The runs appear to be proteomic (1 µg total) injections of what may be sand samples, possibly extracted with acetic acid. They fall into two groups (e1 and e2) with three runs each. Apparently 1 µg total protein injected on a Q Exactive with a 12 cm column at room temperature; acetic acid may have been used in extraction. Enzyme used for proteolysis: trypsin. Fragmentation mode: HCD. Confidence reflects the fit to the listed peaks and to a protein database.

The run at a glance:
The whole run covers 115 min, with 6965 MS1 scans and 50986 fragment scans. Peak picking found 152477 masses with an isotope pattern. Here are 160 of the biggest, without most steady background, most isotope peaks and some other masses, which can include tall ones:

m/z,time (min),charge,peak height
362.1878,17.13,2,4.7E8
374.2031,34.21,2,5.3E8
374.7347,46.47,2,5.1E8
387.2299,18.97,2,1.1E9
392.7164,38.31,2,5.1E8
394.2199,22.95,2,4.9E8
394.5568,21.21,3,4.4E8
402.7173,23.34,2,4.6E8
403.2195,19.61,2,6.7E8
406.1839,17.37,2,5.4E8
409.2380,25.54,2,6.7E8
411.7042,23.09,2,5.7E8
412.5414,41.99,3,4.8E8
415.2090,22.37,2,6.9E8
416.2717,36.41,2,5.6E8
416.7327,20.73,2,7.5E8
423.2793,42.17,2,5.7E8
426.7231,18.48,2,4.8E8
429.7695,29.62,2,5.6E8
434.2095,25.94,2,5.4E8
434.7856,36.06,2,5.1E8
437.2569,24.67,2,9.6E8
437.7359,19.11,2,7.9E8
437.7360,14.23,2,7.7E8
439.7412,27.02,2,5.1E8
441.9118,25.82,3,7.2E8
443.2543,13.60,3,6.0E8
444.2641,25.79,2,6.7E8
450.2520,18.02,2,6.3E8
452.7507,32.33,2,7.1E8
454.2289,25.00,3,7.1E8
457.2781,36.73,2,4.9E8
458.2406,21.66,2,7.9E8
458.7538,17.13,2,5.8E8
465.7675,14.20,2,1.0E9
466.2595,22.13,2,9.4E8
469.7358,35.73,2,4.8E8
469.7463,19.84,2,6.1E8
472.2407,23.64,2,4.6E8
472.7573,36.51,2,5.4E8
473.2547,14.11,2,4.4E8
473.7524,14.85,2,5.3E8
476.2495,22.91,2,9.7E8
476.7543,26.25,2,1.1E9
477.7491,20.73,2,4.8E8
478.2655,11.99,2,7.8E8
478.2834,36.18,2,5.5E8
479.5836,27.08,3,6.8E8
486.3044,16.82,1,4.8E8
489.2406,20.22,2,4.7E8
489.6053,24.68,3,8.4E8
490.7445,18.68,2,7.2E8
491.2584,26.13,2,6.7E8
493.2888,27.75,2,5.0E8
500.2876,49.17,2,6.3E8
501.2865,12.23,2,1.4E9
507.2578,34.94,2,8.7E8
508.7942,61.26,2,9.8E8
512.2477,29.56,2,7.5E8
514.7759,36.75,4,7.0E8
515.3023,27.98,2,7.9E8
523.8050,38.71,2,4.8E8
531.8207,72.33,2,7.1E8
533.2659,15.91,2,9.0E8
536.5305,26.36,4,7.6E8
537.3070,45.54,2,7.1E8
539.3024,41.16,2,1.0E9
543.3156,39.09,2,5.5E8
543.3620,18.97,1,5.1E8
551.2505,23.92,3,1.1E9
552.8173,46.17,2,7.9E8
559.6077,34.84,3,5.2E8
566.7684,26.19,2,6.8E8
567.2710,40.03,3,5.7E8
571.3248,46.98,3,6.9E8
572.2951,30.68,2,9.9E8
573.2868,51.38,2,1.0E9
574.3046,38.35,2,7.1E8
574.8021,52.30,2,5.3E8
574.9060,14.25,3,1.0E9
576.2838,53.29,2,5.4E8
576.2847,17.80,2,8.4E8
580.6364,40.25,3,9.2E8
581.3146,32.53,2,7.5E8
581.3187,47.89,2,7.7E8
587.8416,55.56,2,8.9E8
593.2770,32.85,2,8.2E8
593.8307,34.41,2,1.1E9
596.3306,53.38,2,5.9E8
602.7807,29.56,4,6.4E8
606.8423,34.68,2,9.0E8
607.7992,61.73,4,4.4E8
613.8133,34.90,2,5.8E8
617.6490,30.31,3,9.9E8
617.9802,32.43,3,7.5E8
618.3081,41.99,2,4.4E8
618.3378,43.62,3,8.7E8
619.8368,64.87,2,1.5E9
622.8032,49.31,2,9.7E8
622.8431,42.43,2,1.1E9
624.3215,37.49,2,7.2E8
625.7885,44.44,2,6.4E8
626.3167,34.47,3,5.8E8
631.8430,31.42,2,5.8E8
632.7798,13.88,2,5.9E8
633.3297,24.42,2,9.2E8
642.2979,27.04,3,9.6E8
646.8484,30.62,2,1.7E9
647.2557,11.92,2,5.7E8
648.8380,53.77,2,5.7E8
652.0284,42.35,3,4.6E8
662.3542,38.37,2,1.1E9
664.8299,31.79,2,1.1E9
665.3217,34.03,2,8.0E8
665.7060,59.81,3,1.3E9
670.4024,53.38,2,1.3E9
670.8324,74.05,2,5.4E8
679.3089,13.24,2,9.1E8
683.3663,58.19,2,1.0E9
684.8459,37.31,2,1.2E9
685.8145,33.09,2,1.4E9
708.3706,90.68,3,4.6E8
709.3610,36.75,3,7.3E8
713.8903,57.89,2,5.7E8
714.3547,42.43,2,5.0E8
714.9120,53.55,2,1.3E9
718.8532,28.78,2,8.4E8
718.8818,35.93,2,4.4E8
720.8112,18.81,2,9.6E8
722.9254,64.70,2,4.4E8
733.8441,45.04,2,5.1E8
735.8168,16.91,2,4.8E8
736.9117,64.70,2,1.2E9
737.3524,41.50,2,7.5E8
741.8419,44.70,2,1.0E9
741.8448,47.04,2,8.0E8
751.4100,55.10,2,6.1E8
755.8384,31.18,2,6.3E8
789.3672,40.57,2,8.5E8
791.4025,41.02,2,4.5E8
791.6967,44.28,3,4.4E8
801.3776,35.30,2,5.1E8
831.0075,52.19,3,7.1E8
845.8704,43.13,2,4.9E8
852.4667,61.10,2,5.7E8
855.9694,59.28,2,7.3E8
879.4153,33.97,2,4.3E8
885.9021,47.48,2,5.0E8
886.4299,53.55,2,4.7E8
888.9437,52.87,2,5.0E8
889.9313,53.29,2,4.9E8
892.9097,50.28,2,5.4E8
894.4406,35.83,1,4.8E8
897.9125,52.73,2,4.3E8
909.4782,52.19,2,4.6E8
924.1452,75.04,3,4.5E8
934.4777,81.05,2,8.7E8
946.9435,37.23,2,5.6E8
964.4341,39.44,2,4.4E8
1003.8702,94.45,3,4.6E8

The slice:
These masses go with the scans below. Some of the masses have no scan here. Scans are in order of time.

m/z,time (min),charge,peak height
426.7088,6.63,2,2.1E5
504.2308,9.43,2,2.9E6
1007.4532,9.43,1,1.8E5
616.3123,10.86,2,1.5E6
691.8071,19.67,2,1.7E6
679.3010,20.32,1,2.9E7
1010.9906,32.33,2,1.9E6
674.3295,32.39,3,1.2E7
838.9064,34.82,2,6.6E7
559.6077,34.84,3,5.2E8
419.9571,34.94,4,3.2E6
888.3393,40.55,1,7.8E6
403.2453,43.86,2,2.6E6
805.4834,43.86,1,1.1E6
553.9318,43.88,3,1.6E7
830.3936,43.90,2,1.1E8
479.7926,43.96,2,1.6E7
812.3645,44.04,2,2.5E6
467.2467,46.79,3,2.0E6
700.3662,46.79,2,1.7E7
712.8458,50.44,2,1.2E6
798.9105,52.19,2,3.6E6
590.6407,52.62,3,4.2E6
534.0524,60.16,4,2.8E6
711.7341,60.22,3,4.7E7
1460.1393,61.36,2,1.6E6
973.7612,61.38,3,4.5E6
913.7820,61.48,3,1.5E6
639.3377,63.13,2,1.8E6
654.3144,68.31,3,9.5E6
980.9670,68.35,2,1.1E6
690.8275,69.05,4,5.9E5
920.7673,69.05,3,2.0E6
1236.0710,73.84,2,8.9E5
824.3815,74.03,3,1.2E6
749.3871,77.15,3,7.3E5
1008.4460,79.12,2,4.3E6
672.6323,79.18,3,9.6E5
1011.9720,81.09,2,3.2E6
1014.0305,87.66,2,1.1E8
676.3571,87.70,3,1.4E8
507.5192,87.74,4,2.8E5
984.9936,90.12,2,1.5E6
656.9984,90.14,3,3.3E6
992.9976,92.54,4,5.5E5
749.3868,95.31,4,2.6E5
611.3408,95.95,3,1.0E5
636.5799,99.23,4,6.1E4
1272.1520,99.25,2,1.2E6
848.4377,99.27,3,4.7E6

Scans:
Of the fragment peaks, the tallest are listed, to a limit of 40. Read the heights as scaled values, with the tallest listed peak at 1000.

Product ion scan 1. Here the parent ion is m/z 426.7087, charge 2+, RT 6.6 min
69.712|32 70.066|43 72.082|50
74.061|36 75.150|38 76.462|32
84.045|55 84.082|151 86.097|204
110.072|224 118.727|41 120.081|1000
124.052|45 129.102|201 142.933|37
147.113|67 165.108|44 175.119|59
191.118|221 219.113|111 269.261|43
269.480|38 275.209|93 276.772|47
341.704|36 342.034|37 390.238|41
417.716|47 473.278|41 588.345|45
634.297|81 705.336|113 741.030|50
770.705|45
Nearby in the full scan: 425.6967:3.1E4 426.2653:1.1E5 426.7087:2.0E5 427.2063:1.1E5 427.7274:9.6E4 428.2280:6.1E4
Best candidate: FAEDDKK - very strong
Explained peaks:
imm F 120.081
a2 191.118
y1-H2O 129.102
imm K-NH3 84.082
y6 705.336
b2 219.113
y2 275.209
y5 634.297
y1 147.113
imm E-H2O 84.045
y3 390.238

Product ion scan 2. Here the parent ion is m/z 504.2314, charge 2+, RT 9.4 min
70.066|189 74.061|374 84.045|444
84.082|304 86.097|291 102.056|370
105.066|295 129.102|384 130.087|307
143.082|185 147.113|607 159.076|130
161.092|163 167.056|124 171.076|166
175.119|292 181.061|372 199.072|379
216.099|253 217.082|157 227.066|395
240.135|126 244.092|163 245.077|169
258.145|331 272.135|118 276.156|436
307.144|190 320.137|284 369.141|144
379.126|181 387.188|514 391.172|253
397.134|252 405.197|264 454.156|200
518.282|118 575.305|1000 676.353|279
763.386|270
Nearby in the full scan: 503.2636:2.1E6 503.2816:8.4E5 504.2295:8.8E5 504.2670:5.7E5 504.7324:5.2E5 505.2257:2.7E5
Best candidate: EDSTGIEEK - very strong
Explained peaks:
y5 575.305
y1 147.113
y3-H2O 387.188
imm E-H2O 84.045
y2 276.156
b2-H2O 227.066
y1-H2O 129.102
imm T 74.061
a1 102.056
y2-H2O 258.145
y1-NH3 130.087
imm K-NH3 84.082
imm L/I 86.097
y6 676.353
y7 763.386
y3 405.197
b2 245.077
a2 217.082
int TG 159.076
y4 518.282

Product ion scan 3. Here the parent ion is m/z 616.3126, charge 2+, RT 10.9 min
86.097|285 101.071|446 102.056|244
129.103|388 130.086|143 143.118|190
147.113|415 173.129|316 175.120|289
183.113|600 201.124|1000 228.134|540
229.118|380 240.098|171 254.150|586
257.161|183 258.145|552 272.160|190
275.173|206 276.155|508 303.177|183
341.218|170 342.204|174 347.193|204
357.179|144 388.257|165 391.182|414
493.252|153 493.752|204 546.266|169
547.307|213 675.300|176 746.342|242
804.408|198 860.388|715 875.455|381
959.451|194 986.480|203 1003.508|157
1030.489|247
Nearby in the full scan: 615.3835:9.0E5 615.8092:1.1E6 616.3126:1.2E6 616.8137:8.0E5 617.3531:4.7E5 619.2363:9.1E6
Best candidate: VEQAEQTVAEK - very strong
Explained peaks:
a2 201.124
int TVA-H2O 254.150
y2-H2O 258.145
y2 276.155
imm Q 101.071
y1 147.113
y1-H2O 129.103
y8 875.455
b2 229.118
imm E 102.056
y5 547.307
y3 347.193
y9-NH3 986.480
y7 804.408
int TVA 272.160
y9 1003.508
y9-H2O^2 493.252
b3 357.179
y1-NH3 130.086

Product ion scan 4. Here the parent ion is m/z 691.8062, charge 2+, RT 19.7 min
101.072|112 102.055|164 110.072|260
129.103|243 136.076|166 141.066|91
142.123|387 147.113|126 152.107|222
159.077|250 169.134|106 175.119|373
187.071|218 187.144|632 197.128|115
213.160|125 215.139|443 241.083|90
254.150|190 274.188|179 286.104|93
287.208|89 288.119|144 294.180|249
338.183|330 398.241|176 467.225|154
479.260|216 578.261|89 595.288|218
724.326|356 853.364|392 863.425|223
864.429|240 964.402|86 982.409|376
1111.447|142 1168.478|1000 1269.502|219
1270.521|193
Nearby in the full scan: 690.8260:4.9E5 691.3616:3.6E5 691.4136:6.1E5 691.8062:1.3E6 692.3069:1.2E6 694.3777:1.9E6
Best candidate: LTGEEEEQEYR - very strong
Explained peaks:
y9 1168.478
a2 187.144
b2 215.139
y6 853.364
y7 982.409
y1 175.119
y5 724.326
y2 338.183
int TG 159.077
int GE 187.071
y4 595.288
b3-H2O 254.150
imm Y 136.076
imm E 102.055
y3 467.225
int TGE 288.119
y8 1111.447
b2-H2O 197.128
imm Q 101.072
int TG-H2O 141.066
y4-NH3 578.261
y7-H2O 964.402

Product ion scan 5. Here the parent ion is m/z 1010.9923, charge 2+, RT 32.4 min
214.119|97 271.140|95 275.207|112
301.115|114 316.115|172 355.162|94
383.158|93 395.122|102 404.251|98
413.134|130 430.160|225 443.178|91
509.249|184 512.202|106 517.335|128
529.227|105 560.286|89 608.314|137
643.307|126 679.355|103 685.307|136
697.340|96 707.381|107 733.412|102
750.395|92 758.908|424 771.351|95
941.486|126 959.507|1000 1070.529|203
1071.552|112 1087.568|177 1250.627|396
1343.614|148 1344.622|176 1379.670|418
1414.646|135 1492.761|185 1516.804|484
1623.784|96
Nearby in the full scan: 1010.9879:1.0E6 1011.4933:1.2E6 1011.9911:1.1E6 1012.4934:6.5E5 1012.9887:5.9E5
Best candidate: VNGEEIEYQPESEIEKK - very strong
Explained peaks:
y8 959.507
y11 1379.670
y10 1250.627
int NGEE 430.160
y9-NH3 1070.529
y12 1492.761
y9 1087.568
int GEE 316.115
int PESEIE 685.307
y4 517.335
int NGE 301.115
y2 275.207
b5-NH3 512.202
b5 529.227
y6 733.412
y3 404.251
b2 214.119
b3 271.140
b7 771.351
int QPE 355.162
b4-NH3 383.158
int PESE 443.178

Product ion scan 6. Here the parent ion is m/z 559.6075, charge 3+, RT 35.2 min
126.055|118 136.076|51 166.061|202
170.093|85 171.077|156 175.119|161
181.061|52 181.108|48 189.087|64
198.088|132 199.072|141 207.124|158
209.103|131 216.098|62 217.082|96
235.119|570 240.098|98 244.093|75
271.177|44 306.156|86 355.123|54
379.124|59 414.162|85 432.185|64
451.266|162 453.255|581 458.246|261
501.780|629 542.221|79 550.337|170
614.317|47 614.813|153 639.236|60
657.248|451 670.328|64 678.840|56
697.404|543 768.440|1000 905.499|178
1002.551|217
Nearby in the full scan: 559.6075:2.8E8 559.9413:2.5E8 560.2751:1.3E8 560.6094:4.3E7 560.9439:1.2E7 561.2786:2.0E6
Best candidate: QSSEQDPHAFVYIR - very strong
Explained peaks:
y6 768.440
y8^2 501.780
y7^2 453.255
int PH 235.119
y5 697.404
b6-H2O 657.248
y8 1002.551
y7 905.499
y4 550.337
y3 451.266
y1 175.119
int PH-CO 207.124
y10-NH3^2 614.813
b2-NH3 199.072
b2-H2O 198.088
int HA 209.103
int SE 217.082
int PHA 306.156
b4-H2O 414.162
b5-H2O 542.221
int QD 244.093
int SE-CO 189.087
b2 216.098
y11-H2O^2 678.840
imm Y 136.076
int HA-CO 181.108
y10-H2O^2 614.317
y2-NH3 271.177

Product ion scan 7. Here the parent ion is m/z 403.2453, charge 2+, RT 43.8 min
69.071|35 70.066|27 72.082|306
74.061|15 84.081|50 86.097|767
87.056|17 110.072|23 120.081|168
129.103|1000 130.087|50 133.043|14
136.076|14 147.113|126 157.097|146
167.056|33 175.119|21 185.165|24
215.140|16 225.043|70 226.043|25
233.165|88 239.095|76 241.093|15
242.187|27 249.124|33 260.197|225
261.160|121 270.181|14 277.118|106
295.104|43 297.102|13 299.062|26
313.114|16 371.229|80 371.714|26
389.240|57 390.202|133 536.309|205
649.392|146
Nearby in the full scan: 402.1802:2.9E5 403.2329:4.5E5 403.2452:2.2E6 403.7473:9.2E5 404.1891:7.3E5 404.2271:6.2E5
Best candidate: GVIFELK - very strong
Explained peaks:
a2 129.103
imm L/I 86.097
imm V 72.082
y2 260.197
y4 536.309
imm F 120.081
b2 157.097
y5 649.392
int IFE 390.202
y1 147.113
int IF 261.160
int FE 277.118
int IF-CO 233.165
y3-H2O 371.229
y3 389.240
y1-NH3 130.087
imm K-NH3 84.081
int FE-CO 249.124
a3 242.187
b3 270.181

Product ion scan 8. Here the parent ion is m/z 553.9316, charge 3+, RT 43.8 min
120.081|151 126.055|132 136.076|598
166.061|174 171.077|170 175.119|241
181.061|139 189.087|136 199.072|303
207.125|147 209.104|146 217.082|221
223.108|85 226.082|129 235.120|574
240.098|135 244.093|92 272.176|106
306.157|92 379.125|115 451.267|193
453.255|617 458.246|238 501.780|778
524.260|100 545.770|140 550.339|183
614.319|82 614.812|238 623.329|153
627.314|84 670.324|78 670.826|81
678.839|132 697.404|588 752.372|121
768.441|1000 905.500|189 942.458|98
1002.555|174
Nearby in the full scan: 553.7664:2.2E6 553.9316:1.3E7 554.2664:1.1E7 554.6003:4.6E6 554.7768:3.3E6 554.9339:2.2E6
Against scan 6, this peptide measures about 17.03 Da lighter. Shared peaks include that scan's y3, y4, y5, y6, y7, y7^2, y8 and y8^2. Shifted by that mass: that scan's b2 to 199.072.
Best candidate: (pyro)-QSSEQDPHAFVYIR - very strong
Explained peaks:
y6 768.441
y8^2 501.780
y7^2 453.255
imm Y 136.076
y5 697.404
int PH 235.120
b2 199.072
y1 175.119
y10-NH3^2 614.812
int SE 217.082
y3 451.267
y7 905.500
y4 550.339
y8 1002.555
a2 171.077
y10^2 623.329
imm F 120.081
int PH-CO 207.125
int HA 209.104
b2-H2O 181.061
int SE-CO 189.087
y11-H2O^2 678.839
int QD 244.093
int PHA 306.157
y10-H2O^2 614.319

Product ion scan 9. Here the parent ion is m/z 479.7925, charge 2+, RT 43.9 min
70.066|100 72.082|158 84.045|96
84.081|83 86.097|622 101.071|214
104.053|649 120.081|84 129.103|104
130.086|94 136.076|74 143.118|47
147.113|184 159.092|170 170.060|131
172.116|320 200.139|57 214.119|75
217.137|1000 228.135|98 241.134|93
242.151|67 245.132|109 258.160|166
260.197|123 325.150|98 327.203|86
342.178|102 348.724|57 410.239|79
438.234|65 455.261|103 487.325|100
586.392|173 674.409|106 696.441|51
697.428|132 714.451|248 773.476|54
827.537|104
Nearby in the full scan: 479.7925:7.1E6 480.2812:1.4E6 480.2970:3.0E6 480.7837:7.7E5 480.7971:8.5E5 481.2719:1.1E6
Best candidate: MLQVNILK - very strong
Explained peaks:
a2 217.137
imm M 104.053
imm L/I 86.097
y6 714.451
imm Q 101.071
y1 147.113
y5 586.392
imm V 72.082
y6-NH3 697.428
y2 260.197
b2 245.132
y7 827.537
y1-H2O 129.103
int LQVN 455.261
int QVN 342.178
y4 487.325
int QV 228.135
imm Q-NH3 84.045
y1-NH3 130.086
int VNI 327.203
imm K-NH3 84.081
int VN 214.119
int LQ 242.151
int QV-CO 200.139

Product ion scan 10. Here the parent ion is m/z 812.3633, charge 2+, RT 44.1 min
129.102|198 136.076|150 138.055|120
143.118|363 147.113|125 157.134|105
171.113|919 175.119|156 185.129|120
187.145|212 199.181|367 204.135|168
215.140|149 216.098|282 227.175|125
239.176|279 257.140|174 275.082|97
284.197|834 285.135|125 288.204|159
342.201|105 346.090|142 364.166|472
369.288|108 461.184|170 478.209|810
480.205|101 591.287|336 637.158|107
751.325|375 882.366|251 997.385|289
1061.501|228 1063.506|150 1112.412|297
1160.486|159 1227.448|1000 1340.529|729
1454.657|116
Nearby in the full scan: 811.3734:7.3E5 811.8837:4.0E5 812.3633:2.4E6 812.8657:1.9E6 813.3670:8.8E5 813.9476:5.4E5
Best candidate: VAIIDDDMC(cam)INC(cam)GK - very strong
Explained peaks:
y10 1227.448
b2 171.113
b3 284.197
y4 478.209
y11 1340.529
y3 364.166
y6 751.325
int II-CO 199.181
a2 143.118
y5 591.287
y9 1112.412
y8 997.385
y7 882.366
y1-H2O 129.102
y4-NH3 461.184
y2 204.135
int DDD 346.090
int II 227.175
y1 147.113
int AI 185.129
int IID 342.201
int AI-CO 157.134
int NC(cam) 275.082

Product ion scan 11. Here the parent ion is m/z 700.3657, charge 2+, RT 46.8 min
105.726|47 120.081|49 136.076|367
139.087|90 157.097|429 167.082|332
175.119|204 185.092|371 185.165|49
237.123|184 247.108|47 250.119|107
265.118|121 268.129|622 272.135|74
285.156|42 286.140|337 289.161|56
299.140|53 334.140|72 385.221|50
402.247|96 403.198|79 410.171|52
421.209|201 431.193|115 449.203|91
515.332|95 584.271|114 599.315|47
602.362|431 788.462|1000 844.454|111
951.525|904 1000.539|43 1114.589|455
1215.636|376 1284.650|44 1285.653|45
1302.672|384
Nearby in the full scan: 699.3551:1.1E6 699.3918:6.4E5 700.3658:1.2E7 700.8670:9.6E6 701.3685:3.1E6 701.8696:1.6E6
Best candidate: PSTYYSVSLLNR - very strong
Explained peaks:
y7 788.462
y8 951.525
b3-H2O 268.129
y9 1114.589
y5 602.362
a2 157.097
y11 1302.672
y10 1215.636
b2 185.092
imm Y 136.076
b3 286.140
b2-H2O 167.082
y1 175.119
a4 421.209
int TY-CO 237.123
int TY 265.118
b4-H2O 431.193
y3 402.247
y4 515.332
b4 449.203
y2-NH3 272.135
y2 289.161
y3-NH3 385.221
y10-H2O^2 599.315
int TY-H2O 247.108
y11-NH3 1285.653
y11-H2O 1284.650

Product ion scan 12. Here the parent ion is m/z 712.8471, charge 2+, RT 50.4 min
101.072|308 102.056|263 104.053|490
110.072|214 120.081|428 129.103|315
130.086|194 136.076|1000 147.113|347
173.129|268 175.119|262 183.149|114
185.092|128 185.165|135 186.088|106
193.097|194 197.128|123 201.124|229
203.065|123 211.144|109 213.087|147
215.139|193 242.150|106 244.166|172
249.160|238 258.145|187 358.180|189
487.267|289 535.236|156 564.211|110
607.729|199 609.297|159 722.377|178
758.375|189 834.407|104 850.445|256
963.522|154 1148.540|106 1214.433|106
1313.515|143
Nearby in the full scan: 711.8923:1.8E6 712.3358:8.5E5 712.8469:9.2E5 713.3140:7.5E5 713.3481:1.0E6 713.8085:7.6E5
Best candidate: DSMQLQLEAAYR - very strong
Explained peaks:
imm Y 136.076
imm M 104.053
imm Q 101.072
imm E 102.056
y1 175.119
y7 850.445
y6 722.377
y5 609.297
y8 963.522
b2 203.065

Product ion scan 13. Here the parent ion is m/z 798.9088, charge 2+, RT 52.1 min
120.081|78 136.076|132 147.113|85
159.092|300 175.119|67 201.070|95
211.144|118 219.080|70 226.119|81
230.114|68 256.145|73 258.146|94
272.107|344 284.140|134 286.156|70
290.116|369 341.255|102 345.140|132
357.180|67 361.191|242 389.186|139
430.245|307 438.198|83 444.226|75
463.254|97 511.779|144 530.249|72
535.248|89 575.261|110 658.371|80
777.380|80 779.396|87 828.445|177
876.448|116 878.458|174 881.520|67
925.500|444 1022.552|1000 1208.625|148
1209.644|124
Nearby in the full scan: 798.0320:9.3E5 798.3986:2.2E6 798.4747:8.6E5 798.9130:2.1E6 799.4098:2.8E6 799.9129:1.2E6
Best candidate: MSAVWPPPQDELVK - very strong
Explained peaks:
y9 1022.552
y8 925.500
b3 290.116
b3-H2O 272.107
imm W 159.092
a4 361.191
y7 828.445
y10 1208.625
y9^2 511.779
b4 389.186
int WP 284.140
b5 575.261
y3-H2O 341.255
y8^2 463.254
b2-H2O 201.070
int SAV 258.146
int PPPQD 535.248
y1 147.113
int PPQD 438.198
int PQ 226.119
int SAVW 444.226
int WP-CO 256.145
b2 219.080
int VW 286.156

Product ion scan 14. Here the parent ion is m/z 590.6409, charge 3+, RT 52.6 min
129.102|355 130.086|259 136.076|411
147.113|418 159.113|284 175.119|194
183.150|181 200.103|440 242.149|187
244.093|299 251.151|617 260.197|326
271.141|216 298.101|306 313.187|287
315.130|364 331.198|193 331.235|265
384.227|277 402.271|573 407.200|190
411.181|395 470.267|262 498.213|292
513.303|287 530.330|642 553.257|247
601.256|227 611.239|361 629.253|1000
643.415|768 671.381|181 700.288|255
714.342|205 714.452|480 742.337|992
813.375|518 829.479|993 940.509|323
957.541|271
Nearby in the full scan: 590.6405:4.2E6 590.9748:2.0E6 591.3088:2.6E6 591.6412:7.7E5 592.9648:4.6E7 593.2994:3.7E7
Best candidate: LHC(cam)SMLAQDAIQAALK - very strong
Explained peaks:
b5 629.253
y8 829.479
b6 742.337
y6 643.415
y5 530.330
b2 251.151
y4 402.271
b7 813.375
y7 714.452
int AQ 200.103
y1 147.113
b3 411.181
b5^2 315.130
b5-H2O 611.239
y1-H2O 129.102
y2 260.197
y9-NH3 940.509
int QD 244.093
b4 498.213
y5-NH3 513.303
int LAQ 313.187
int AIQA 384.227
y9 957.541
y3 331.235
y9-H2O^2 470.267
y1-NH3 130.086
a5 601.256
int QAA 271.141
a6 714.342
int IQ 242.149

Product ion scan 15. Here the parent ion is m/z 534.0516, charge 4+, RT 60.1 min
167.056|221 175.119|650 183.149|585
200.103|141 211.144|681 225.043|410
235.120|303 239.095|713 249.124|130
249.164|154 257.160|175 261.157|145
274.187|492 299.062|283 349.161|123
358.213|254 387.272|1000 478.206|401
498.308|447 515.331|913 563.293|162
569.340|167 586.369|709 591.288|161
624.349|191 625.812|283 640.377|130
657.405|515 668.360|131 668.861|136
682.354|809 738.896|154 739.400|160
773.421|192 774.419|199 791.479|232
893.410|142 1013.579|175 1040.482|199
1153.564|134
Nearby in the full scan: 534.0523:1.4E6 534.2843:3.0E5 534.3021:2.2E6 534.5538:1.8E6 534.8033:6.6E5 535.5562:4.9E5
Best candidate: IPIFSASGLPHNEIAAQIVR - very strong
Explained peaks:
y3 387.272
y4 515.331
b13^2 682.354
y5 586.369
b2 211.144
y1 175.119
a2 183.149
y6 657.405
y2 274.187
y4-NH3 498.308
int PHNE 478.206
int PH 235.120
int PIF 358.213
b15^2 774.419
b8 773.421
y11^2 624.349
y2-NH3 257.160
y9 1013.579
y5-NH3 569.340
int PHNEI 591.288
b14^2+i 739.400
b14^2 738.896
int AQ 200.103
y6-NH3 640.377
int PHN 349.161

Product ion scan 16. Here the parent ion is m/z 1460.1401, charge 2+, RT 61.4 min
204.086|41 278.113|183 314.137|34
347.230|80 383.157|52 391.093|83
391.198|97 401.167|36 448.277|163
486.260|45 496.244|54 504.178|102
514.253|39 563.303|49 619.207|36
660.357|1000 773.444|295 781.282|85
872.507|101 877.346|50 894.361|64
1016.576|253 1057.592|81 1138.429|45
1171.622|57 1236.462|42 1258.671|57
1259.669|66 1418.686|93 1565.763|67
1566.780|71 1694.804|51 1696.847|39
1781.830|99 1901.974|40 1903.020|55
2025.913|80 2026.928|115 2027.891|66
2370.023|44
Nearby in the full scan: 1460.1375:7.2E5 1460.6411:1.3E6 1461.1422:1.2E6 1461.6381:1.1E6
Best candidate: YNIC(cam)DDIDESEFC(cam)SNGQVLPDTSIK - very strong
Explained peaks:
y6 660.357
y7 773.444
b2 278.113
y4 448.277
y18+i 2026.928
int IC(cam)DD 504.178
y8 872.507
y16 1781.830
b3 391.198
y13 1418.686
b6 781.282
int C(cam)DD 391.093
y10 1057.592
y18 2025.913
y3 347.230
y14+i 1566.780
y14 1565.763
y12+i 1259.669
b7 894.361
y11 1171.622
y12 1258.671
y15 1694.804
b7-NH3 877.346
y5 563.303
b9 1138.429
int PDTSI 514.253
int PDTS 401.167
int PDT 314.137

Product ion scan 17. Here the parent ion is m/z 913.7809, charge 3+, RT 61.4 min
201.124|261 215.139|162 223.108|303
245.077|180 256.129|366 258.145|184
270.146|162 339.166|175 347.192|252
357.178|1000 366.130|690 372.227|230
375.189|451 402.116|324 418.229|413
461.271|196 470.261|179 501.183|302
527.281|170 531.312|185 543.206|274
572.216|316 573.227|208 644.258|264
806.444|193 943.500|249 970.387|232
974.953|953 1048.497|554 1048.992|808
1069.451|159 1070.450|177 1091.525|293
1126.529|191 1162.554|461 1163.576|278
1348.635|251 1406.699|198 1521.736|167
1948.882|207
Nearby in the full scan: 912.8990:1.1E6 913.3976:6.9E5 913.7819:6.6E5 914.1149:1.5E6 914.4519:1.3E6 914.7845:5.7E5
Best candidate: SSVTIGVFPSDQDTSFQHFQIAAEK - strong
Explained peaks:
b4-H2O 357.178
y17^2 974.953
y18^2+i 1048.992
y18^2 1048.497
b4 375.189
y4 418.229
b3-H2O 256.129
int PSDQD 543.206
int VT 201.124
y3 347.192
y8 943.500
y17 1948.882
y12 1406.699
y7 806.444
y20^2 1126.529
y5 531.312
y2-H2O 258.145
b5-H2O 470.261
b6-H2O 527.281
b15 1521.736
int TI 215.139

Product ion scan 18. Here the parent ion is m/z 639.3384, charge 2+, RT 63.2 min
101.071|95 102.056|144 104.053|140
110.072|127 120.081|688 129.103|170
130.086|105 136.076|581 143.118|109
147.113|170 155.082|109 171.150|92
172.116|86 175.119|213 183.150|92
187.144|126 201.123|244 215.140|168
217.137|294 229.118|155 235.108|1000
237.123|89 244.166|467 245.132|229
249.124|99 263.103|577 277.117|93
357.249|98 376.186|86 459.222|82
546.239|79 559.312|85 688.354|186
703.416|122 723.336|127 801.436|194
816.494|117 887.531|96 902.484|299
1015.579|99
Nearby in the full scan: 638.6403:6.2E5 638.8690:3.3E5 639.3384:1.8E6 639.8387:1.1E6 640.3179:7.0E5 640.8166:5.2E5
Best candidate: DFLTIESDLPK - very strong
Explained peaks:
a2 235.108
imm F 120.081
b2 263.103
y2 244.166
y8 902.484
int DL-CO 201.123
y7 801.436
y6 688.354
y1 147.113
y1-H2O 129.103
int LT 215.140
int DL 229.118
imm E 102.056
int LT-CO 187.144
y1-NH3 130.086
y3 357.249
b3 376.186
y5 559.312
b4-H2O 459.222

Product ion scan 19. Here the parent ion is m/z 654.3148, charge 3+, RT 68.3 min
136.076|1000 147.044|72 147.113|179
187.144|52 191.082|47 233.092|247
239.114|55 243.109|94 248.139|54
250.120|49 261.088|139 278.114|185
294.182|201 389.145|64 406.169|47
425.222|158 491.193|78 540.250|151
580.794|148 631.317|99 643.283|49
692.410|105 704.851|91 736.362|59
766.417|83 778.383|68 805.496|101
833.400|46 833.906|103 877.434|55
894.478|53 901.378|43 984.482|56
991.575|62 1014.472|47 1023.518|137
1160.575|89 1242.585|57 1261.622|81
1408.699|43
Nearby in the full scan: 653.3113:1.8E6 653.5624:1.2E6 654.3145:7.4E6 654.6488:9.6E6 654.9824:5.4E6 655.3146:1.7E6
Best candidate: YNQFFTHEQLLDMFK - very strong
Explained peaks:
imm Y 136.076
y2 294.182
b2 278.114
y1 147.113
y3 425.222
y4 540.250
y9^2 580.794
b2-NH3 261.088
y8 1023.518
y13-NH3^2 833.906
y10^2 631.317
int NQ 243.109
y11^2 704.851
y9 1160.575
y6 766.417
y10 1261.622
y12^2 778.383
b3-NH3 389.145
int TH 239.114
y7 894.478
a2 250.120
b3 406.169
y11 1408.699

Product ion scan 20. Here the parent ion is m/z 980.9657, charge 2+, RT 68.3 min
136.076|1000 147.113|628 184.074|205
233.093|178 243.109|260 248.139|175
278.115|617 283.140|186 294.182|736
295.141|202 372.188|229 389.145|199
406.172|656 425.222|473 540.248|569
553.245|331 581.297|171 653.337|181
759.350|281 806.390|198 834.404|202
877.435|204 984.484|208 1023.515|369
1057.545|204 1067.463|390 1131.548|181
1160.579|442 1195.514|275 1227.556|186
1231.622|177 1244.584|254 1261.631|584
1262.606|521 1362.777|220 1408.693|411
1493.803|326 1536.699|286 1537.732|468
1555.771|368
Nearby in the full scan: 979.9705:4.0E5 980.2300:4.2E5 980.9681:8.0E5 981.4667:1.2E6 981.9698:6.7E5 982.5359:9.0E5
The same neutral mass as scan 19, in a different charge state and at about the same time. The peaks in common include scan 19's y1, y2, y3, y4, y8, y9, y10 and y11.
Best candidate: YNQFFTHEQLLDMFK - very strong
Explained peaks:
imm Y 136.076
y2 294.182
b3 406.172
y1 147.113
b2 278.115
y10 1261.631
y4 540.248
y3 425.222
y12-H2O 1537.732
y9 1160.579
y11 1408.693
b8 1067.463
y8 1023.515
y12 1555.771
b4 553.245
b12 1536.699
b9 1195.514
int NQ 243.109
y10-NH3 1244.584
y7-NH3 877.435
b3-NH3 389.145
y5 653.337

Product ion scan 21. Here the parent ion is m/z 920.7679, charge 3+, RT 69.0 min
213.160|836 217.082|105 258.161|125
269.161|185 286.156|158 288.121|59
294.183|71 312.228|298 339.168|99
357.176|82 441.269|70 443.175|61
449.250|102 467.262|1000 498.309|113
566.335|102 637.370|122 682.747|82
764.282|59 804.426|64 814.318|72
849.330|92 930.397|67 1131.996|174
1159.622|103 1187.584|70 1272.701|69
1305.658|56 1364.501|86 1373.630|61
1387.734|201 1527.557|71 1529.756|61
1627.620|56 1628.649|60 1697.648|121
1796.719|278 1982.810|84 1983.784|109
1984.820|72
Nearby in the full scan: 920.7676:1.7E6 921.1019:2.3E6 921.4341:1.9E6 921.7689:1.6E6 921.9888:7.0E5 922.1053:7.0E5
Best candidate: VIVWPTDEMC(cam)SHGYADYVAVPTLH - strong
Explained peaks:
y4 467.262
b2 213.160
b3 312.228
y2 269.161
y20^2 1131.996
int VW 286.156
int VW-CO 258.161
y6 637.370
b4 498.309
int TD 217.082
y5 566.335
y4-H2O 449.250
y14 1529.756
int PTDE 443.175
y12 1305.658

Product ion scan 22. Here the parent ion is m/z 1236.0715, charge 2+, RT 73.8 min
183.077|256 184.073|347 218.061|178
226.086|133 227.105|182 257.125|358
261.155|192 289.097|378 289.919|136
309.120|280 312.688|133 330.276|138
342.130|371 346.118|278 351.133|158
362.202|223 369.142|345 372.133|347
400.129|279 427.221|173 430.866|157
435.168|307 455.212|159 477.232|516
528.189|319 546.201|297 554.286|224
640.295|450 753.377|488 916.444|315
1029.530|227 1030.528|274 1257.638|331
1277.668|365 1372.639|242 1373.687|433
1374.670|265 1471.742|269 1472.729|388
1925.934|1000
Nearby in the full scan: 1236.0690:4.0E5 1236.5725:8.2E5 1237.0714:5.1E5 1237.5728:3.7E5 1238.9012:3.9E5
Best candidate: EAGC(cam)QPEDIVDLDLYLYDTNK - very strong
Explained peaks:
y16 1925.934
y4 477.232
y6 753.377
y5 640.295
int C(cam)Q 289.097
int PED 342.130
y10 1257.638
b5-H2O 528.189
y7 916.444
b5 546.201
b4-H2O 400.129
int GC(cam)Q 346.118
y8+i 1030.528
y12 1471.742
b2-H2O 183.077
y8 1029.530
int PEDIV 554.286
y3 362.202
y2 261.155
int PE 227.105
int GC(cam) 218.061
int PEDI 455.212

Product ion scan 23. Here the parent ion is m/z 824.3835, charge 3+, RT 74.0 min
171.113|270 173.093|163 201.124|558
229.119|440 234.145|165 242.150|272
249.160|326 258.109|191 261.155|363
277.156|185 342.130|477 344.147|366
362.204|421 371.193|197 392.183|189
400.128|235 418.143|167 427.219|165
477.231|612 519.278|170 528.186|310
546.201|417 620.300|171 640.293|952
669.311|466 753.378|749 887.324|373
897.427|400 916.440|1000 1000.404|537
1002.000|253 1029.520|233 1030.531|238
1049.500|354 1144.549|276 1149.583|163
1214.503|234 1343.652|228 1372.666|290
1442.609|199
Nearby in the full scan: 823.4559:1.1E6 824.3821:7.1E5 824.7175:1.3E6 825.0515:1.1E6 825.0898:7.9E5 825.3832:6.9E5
The same neutral mass as scan 22, at another charge and at about the same time. Recurring here: that scan's b5, y2, y3, y4, y5, y6, y7 and y8.
Best candidate: EAGC(cam)QPEDIVDLDLYLYDTNK - very strong
Explained peaks:
y7 916.440
y5 640.293
y6 753.378
y4 477.231
int DI-CO 201.124
b9 1000.404
int PED 342.130
int PEDIVD 669.311
int DI 229.119
y3 362.204
b5 546.201
b8 887.324
int DLD 344.147
y2 261.155
int LY-CO 249.160
b5-H2O 528.186
y11 1372.666
y9 1144.549
y8+i 1030.531
b4-H2O 400.128
b11 1214.503
y8 1029.520
b13 1442.609
b3 258.109
int DLY 392.183
int LY 277.156
b4 418.143
a2 173.093
Further peaks fit a co-eluting peptide: LGAEVTAVEFLGHVGGMGIDGEVSK/3 at m/z 824.76, with b2 171.113, y2 234.145, b3 242.150, b4 371.193, y5 519.278, y11 1049.500

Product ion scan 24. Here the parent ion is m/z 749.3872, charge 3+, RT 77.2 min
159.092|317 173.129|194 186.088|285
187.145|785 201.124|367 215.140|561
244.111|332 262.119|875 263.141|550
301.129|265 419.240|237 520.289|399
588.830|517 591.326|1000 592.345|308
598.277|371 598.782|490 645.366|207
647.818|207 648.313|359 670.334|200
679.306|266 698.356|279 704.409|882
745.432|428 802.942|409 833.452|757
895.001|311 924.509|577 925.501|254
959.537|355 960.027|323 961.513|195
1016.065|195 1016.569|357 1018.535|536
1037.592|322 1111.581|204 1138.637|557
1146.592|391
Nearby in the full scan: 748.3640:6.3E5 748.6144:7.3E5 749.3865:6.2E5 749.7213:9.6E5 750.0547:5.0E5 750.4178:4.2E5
Best candidate: GWGVSC(cam)IIGVAGAGQEIATRPF - very strong
Explained peaks:
y5 591.326
y6 704.409
y7 833.452
y2 263.141
y9 1018.535
y4 520.289
y11 1146.592
b2 244.111
imm W 159.092
int GAG 186.088
b3 301.129
y3 419.240
y8 961.513

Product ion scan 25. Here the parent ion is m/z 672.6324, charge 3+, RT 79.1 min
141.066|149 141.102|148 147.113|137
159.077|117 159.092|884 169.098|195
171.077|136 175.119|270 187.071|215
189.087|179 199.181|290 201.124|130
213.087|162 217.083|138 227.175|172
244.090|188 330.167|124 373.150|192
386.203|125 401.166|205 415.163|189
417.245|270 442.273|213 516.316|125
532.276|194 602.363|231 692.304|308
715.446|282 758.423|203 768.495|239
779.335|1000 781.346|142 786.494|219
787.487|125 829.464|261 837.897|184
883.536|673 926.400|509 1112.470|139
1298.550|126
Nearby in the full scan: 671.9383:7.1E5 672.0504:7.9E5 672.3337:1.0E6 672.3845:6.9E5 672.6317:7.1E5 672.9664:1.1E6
Best candidate: STETIWGEWFSC(cam)DIER - very strong
Explained peaks:
y6 779.335
imm W 159.092
y7 926.400
y5 692.304
y1 175.119
y3 417.245
int GE 187.071
b4-H2O 401.166
y4 532.276
int WGE 373.150
b2 189.087
b2-H2O 171.077
y10 1298.550
int GE-CO 159.077

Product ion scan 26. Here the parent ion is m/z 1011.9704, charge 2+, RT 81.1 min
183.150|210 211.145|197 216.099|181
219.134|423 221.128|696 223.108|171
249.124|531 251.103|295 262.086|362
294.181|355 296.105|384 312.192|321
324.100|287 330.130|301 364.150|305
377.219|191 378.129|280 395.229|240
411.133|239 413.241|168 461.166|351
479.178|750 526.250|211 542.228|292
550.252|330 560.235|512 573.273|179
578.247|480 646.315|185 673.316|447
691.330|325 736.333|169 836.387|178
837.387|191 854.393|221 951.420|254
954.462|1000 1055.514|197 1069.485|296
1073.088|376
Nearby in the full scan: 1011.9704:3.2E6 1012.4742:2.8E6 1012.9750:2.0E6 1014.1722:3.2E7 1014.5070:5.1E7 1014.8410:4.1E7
Best candidate: TFDDVLYNTPLTTC(cam)YSL - very strong
Explained peaks:
y8 954.462
b4 479.178
a2 221.128
b2 249.124
b5-H2O 560.235
b5 578.247
b6-H2O 673.316
y2 219.134
int C(cam)Y-CO 296.105
int TC(cam) 262.086
int TPL-H2O 294.181
b4-H2O 461.166
a5 550.252
b6 691.330
int TPL 312.192
b3 364.150
int DDV 330.130
b9 1069.485
int YS 251.103
y4 542.228
int C(cam)Y 324.100
int FDD 378.129
int C(cam)YS 411.133
b7 854.393
int PL-CO 183.150
y9 1055.514
int PL 211.145
b7-H2O+i 837.387
int NT 216.099
int PLTTC(cam) 573.273
b7-H2O 836.387
int YS-CO 223.108
int PLTTC(cam)Y 736.333
int TPLT 413.241

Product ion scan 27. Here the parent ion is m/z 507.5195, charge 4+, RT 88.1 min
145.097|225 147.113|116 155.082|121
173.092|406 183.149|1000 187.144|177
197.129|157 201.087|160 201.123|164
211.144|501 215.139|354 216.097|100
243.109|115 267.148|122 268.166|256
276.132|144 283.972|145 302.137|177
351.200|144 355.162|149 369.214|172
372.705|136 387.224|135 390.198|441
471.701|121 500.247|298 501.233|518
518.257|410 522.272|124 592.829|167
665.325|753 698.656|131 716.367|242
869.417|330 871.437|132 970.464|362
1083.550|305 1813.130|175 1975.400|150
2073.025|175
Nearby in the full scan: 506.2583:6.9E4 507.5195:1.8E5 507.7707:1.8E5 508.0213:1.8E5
Best candidate: ATITAEFPILTGFFQNEK - very strong
Explained peaks:
int PI-CO 183.149
y5 665.325
y4-NH3 501.233
int PI 211.144
y3 390.198
y4 518.257
b2 173.092
y8 970.464
int TI 215.139
y7 869.417
y9 1083.550
y4-H2O 500.247
b3-H2O 268.166
b7-H2O 716.367
a2 145.097
int TI-CO 187.144
int TAE 302.137
b4-H2O 369.214
int AE 201.087
int TI-H2O 197.129
b4 387.224
y15^2 871.437
b2-H2O 155.082
y1 147.113
int QN 243.109

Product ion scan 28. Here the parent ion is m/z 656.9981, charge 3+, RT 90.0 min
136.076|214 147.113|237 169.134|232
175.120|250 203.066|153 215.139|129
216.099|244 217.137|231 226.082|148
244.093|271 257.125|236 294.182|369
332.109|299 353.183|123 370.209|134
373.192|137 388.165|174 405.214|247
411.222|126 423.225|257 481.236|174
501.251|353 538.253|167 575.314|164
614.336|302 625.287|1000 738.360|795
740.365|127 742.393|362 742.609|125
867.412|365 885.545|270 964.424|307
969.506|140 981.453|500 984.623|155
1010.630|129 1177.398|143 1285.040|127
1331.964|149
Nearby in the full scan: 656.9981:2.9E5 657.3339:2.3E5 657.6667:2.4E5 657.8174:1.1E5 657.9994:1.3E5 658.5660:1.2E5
Best candidate: LMQQIAGFVNEISDEFK - very strong
Explained peaks:
y5 625.287
y6 738.360
y8 981.453
y2 294.182
y7 867.412
b7 742.393
b4 501.251
y8-NH3 964.424
b5 614.336
int SDE 332.109
int NE 244.093
y3 423.225
y3-H2O 405.214
int NE-CO 216.099
y1 147.113
int QQ 257.125
a2 217.137
int MQQ 388.165
y4 538.253
int SD 203.066
int NE-H2O 226.082
b3 373.192
int QQI 370.209

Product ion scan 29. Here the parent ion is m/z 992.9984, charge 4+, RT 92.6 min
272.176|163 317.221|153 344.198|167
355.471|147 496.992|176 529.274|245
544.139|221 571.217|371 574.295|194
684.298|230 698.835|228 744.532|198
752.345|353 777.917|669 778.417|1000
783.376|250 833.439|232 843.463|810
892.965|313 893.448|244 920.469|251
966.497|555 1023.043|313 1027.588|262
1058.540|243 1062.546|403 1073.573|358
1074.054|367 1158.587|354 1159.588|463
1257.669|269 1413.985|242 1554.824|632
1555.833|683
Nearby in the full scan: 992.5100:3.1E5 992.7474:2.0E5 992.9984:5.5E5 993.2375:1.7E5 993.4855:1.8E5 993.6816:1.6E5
Best candidate: YEGSLTTPPC(cam)SEIVTWTIFTEPVTVTHDQLELFR with an M+2 precursor - strong
Explained peaks:
y13^2+i 778.417
y13+i 1555.833
y13^2 777.917
y13 1554.824
y16^2 966.497
y9+i 1159.588
int PPC(cam)SE 571.217
y18^2 1073.573
y9 1158.587
b7 752.345
y17^2 1023.043
y15^2 892.965
y10 1257.669
y7 920.469
y8^2 529.274
y14-H2O^2 833.439
int PPC(cam)SEI 684.298

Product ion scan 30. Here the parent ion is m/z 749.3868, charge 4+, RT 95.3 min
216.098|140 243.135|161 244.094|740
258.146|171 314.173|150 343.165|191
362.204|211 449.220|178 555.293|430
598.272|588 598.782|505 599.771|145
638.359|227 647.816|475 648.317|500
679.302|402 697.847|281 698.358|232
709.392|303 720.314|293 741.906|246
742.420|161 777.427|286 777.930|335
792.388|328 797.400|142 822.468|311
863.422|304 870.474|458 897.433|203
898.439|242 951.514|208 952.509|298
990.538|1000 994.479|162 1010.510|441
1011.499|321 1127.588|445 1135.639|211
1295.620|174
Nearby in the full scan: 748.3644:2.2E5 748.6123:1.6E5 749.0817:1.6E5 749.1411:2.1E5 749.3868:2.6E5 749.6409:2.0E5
Best candidate: DQVYDVAADLYSVAIEIHPTAVLYGNR with an M+2 precursor - strong
Explained peaks:
y9 990.538
b2 244.094
y16^2 870.474
y10 1127.588
y10-H2O^2 555.293
y14^2+i 777.930
b6 720.314
y14^2 777.427
y13^2 741.906
b3 343.165
int SVA 258.146
int AIE 314.173
a2 216.098

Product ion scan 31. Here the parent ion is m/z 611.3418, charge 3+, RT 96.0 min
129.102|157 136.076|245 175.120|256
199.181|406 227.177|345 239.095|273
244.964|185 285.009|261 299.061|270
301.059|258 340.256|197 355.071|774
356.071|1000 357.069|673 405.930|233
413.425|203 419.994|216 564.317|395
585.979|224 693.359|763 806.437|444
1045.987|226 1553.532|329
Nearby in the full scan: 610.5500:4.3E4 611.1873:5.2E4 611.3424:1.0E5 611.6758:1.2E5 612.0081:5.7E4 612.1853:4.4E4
Best candidate: ILLVAQGEMALEEFLR - strong
Explained peaks:
y5 693.359
y6 806.437
a2 199.181
y4 564.317
b2 227.177
y1 175.120
b3 340.256

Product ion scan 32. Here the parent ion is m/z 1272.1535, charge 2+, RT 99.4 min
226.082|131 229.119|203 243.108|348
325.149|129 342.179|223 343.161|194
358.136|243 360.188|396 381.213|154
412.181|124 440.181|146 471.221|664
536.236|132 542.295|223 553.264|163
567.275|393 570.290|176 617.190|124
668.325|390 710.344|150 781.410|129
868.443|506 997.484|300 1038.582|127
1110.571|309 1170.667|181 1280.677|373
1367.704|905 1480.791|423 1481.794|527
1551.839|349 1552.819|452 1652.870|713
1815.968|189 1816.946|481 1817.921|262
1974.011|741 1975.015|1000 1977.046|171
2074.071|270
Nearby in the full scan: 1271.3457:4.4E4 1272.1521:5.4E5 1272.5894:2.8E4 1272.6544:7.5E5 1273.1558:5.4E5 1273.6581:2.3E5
Best candidate: LDNQVGTYTAISGLLESLTGESFK - very strong
Explained peaks:
y19+i 1975.015
y13 1367.704
y19 1974.011
y16 1652.870
b4 471.221
y14+i 1481.794
y8 868.443
y14 1480.791
y5 567.275
y6 668.325
y12 1280.677
y15 1551.839
int NQ 243.108
y10 1110.571
y9 997.484
int DNQ 358.136
int NQV 342.179
a5 542.295
b2 229.119
b3 343.161
b5 570.290
b5-NH3 553.264
y3 381.213
b7-H2O 710.344
b3-H2O 325.149
y7 781.410

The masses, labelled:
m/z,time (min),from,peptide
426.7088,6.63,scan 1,FAEDDKK
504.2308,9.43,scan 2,EDSTGIEEK
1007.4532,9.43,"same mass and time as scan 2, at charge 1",EDSTGIEEK
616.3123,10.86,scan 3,VEQAEQTVAEK
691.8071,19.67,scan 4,LTGEEEEQEYR
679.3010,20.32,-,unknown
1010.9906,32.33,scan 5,VNGEEIEYQPESEIEKK
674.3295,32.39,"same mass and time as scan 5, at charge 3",VNGEEIEYQPESEIEKK
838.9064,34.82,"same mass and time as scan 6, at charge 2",QSSEQDPHAFVYIR
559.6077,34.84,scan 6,QSSEQDPHAFVYIR
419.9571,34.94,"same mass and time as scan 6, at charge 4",QSSEQDPHAFVYIR
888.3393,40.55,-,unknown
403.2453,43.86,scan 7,GVIFELK
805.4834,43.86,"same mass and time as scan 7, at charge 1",GVIFELK
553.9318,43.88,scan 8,(pyro)-QSSEQDPHAFVYIR
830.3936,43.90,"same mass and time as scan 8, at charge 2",(pyro)-QSSEQDPHAFVYIR
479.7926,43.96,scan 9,MLQVNILK
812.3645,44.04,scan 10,VAIIDDDMC(cam)INC(cam)GK
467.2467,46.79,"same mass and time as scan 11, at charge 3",PSTYYSVSLLNR
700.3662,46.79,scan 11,PSTYYSVSLLNR
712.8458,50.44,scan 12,DSMQLQLEAAYR
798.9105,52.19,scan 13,MSAVWPPPQDELVK
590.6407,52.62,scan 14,LHC(cam)SMLAQDAIQAALK
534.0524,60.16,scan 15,IPIFSASGLPHNEIAAQIVR
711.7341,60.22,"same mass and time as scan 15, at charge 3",IPIFSASGLPHNEIAAQIVR
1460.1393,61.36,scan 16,YNIC(cam)DDIDESEFC(cam)SNGQVLPDTSIK
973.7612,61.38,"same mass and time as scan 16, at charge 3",YNIC(cam)DDIDESEFC(cam)SNGQVLPDTSIK
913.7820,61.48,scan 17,SSVTIGVFPSDQDTSFQHFQIAAEK
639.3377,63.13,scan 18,DFLTIESDLPK
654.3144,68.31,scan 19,YNQFFTHEQLLDMFK
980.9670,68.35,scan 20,YNQFFTHEQLLDMFK
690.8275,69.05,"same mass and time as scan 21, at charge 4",VIVWPTDEMC(cam)SHGYADYVAVPTLH
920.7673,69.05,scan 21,VIVWPTDEMC(cam)SHGYADYVAVPTLH
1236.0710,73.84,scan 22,EAGC(cam)QPEDIVDLDLYLYDTNK
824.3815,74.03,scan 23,EAGC(cam)QPEDIVDLDLYLYDTNK
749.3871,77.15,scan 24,GWGVSC(cam)IIGVAGAGQEIATRPF
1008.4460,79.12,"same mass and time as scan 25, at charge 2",STETIWGEWFSC(cam)DIER
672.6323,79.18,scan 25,STETIWGEWFSC(cam)DIER
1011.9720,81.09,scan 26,TFDDVLYNTPLTTC(cam)YSL
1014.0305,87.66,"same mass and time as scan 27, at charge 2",ATITAEFPILTGFFQNEK
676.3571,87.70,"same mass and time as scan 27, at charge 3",ATITAEFPILTGFFQNEK
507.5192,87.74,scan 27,ATITAEFPILTGFFQNEK
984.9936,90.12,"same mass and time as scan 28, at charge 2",LMQQIAGFVNEISDEFK
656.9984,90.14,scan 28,LMQQIAGFVNEISDEFK
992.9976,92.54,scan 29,YEGSLTTPPC(cam)SEIVTWTIFTEPVTVTHDQLELFR with an M+2 precursor
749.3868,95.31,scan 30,DQVYDVAADLYSVAIEIHPTAVLYGNR with an M+2 precursor
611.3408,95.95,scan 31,ILLVAQGEMALEEFLR
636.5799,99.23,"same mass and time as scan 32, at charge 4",LDNQVGTYTAISGLLESLTGESFK
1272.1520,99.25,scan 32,LDNQVGTYTAISGLLESLTGESFK
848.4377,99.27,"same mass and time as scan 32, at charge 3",LDNQVGTYTAISGLLESLTGESFK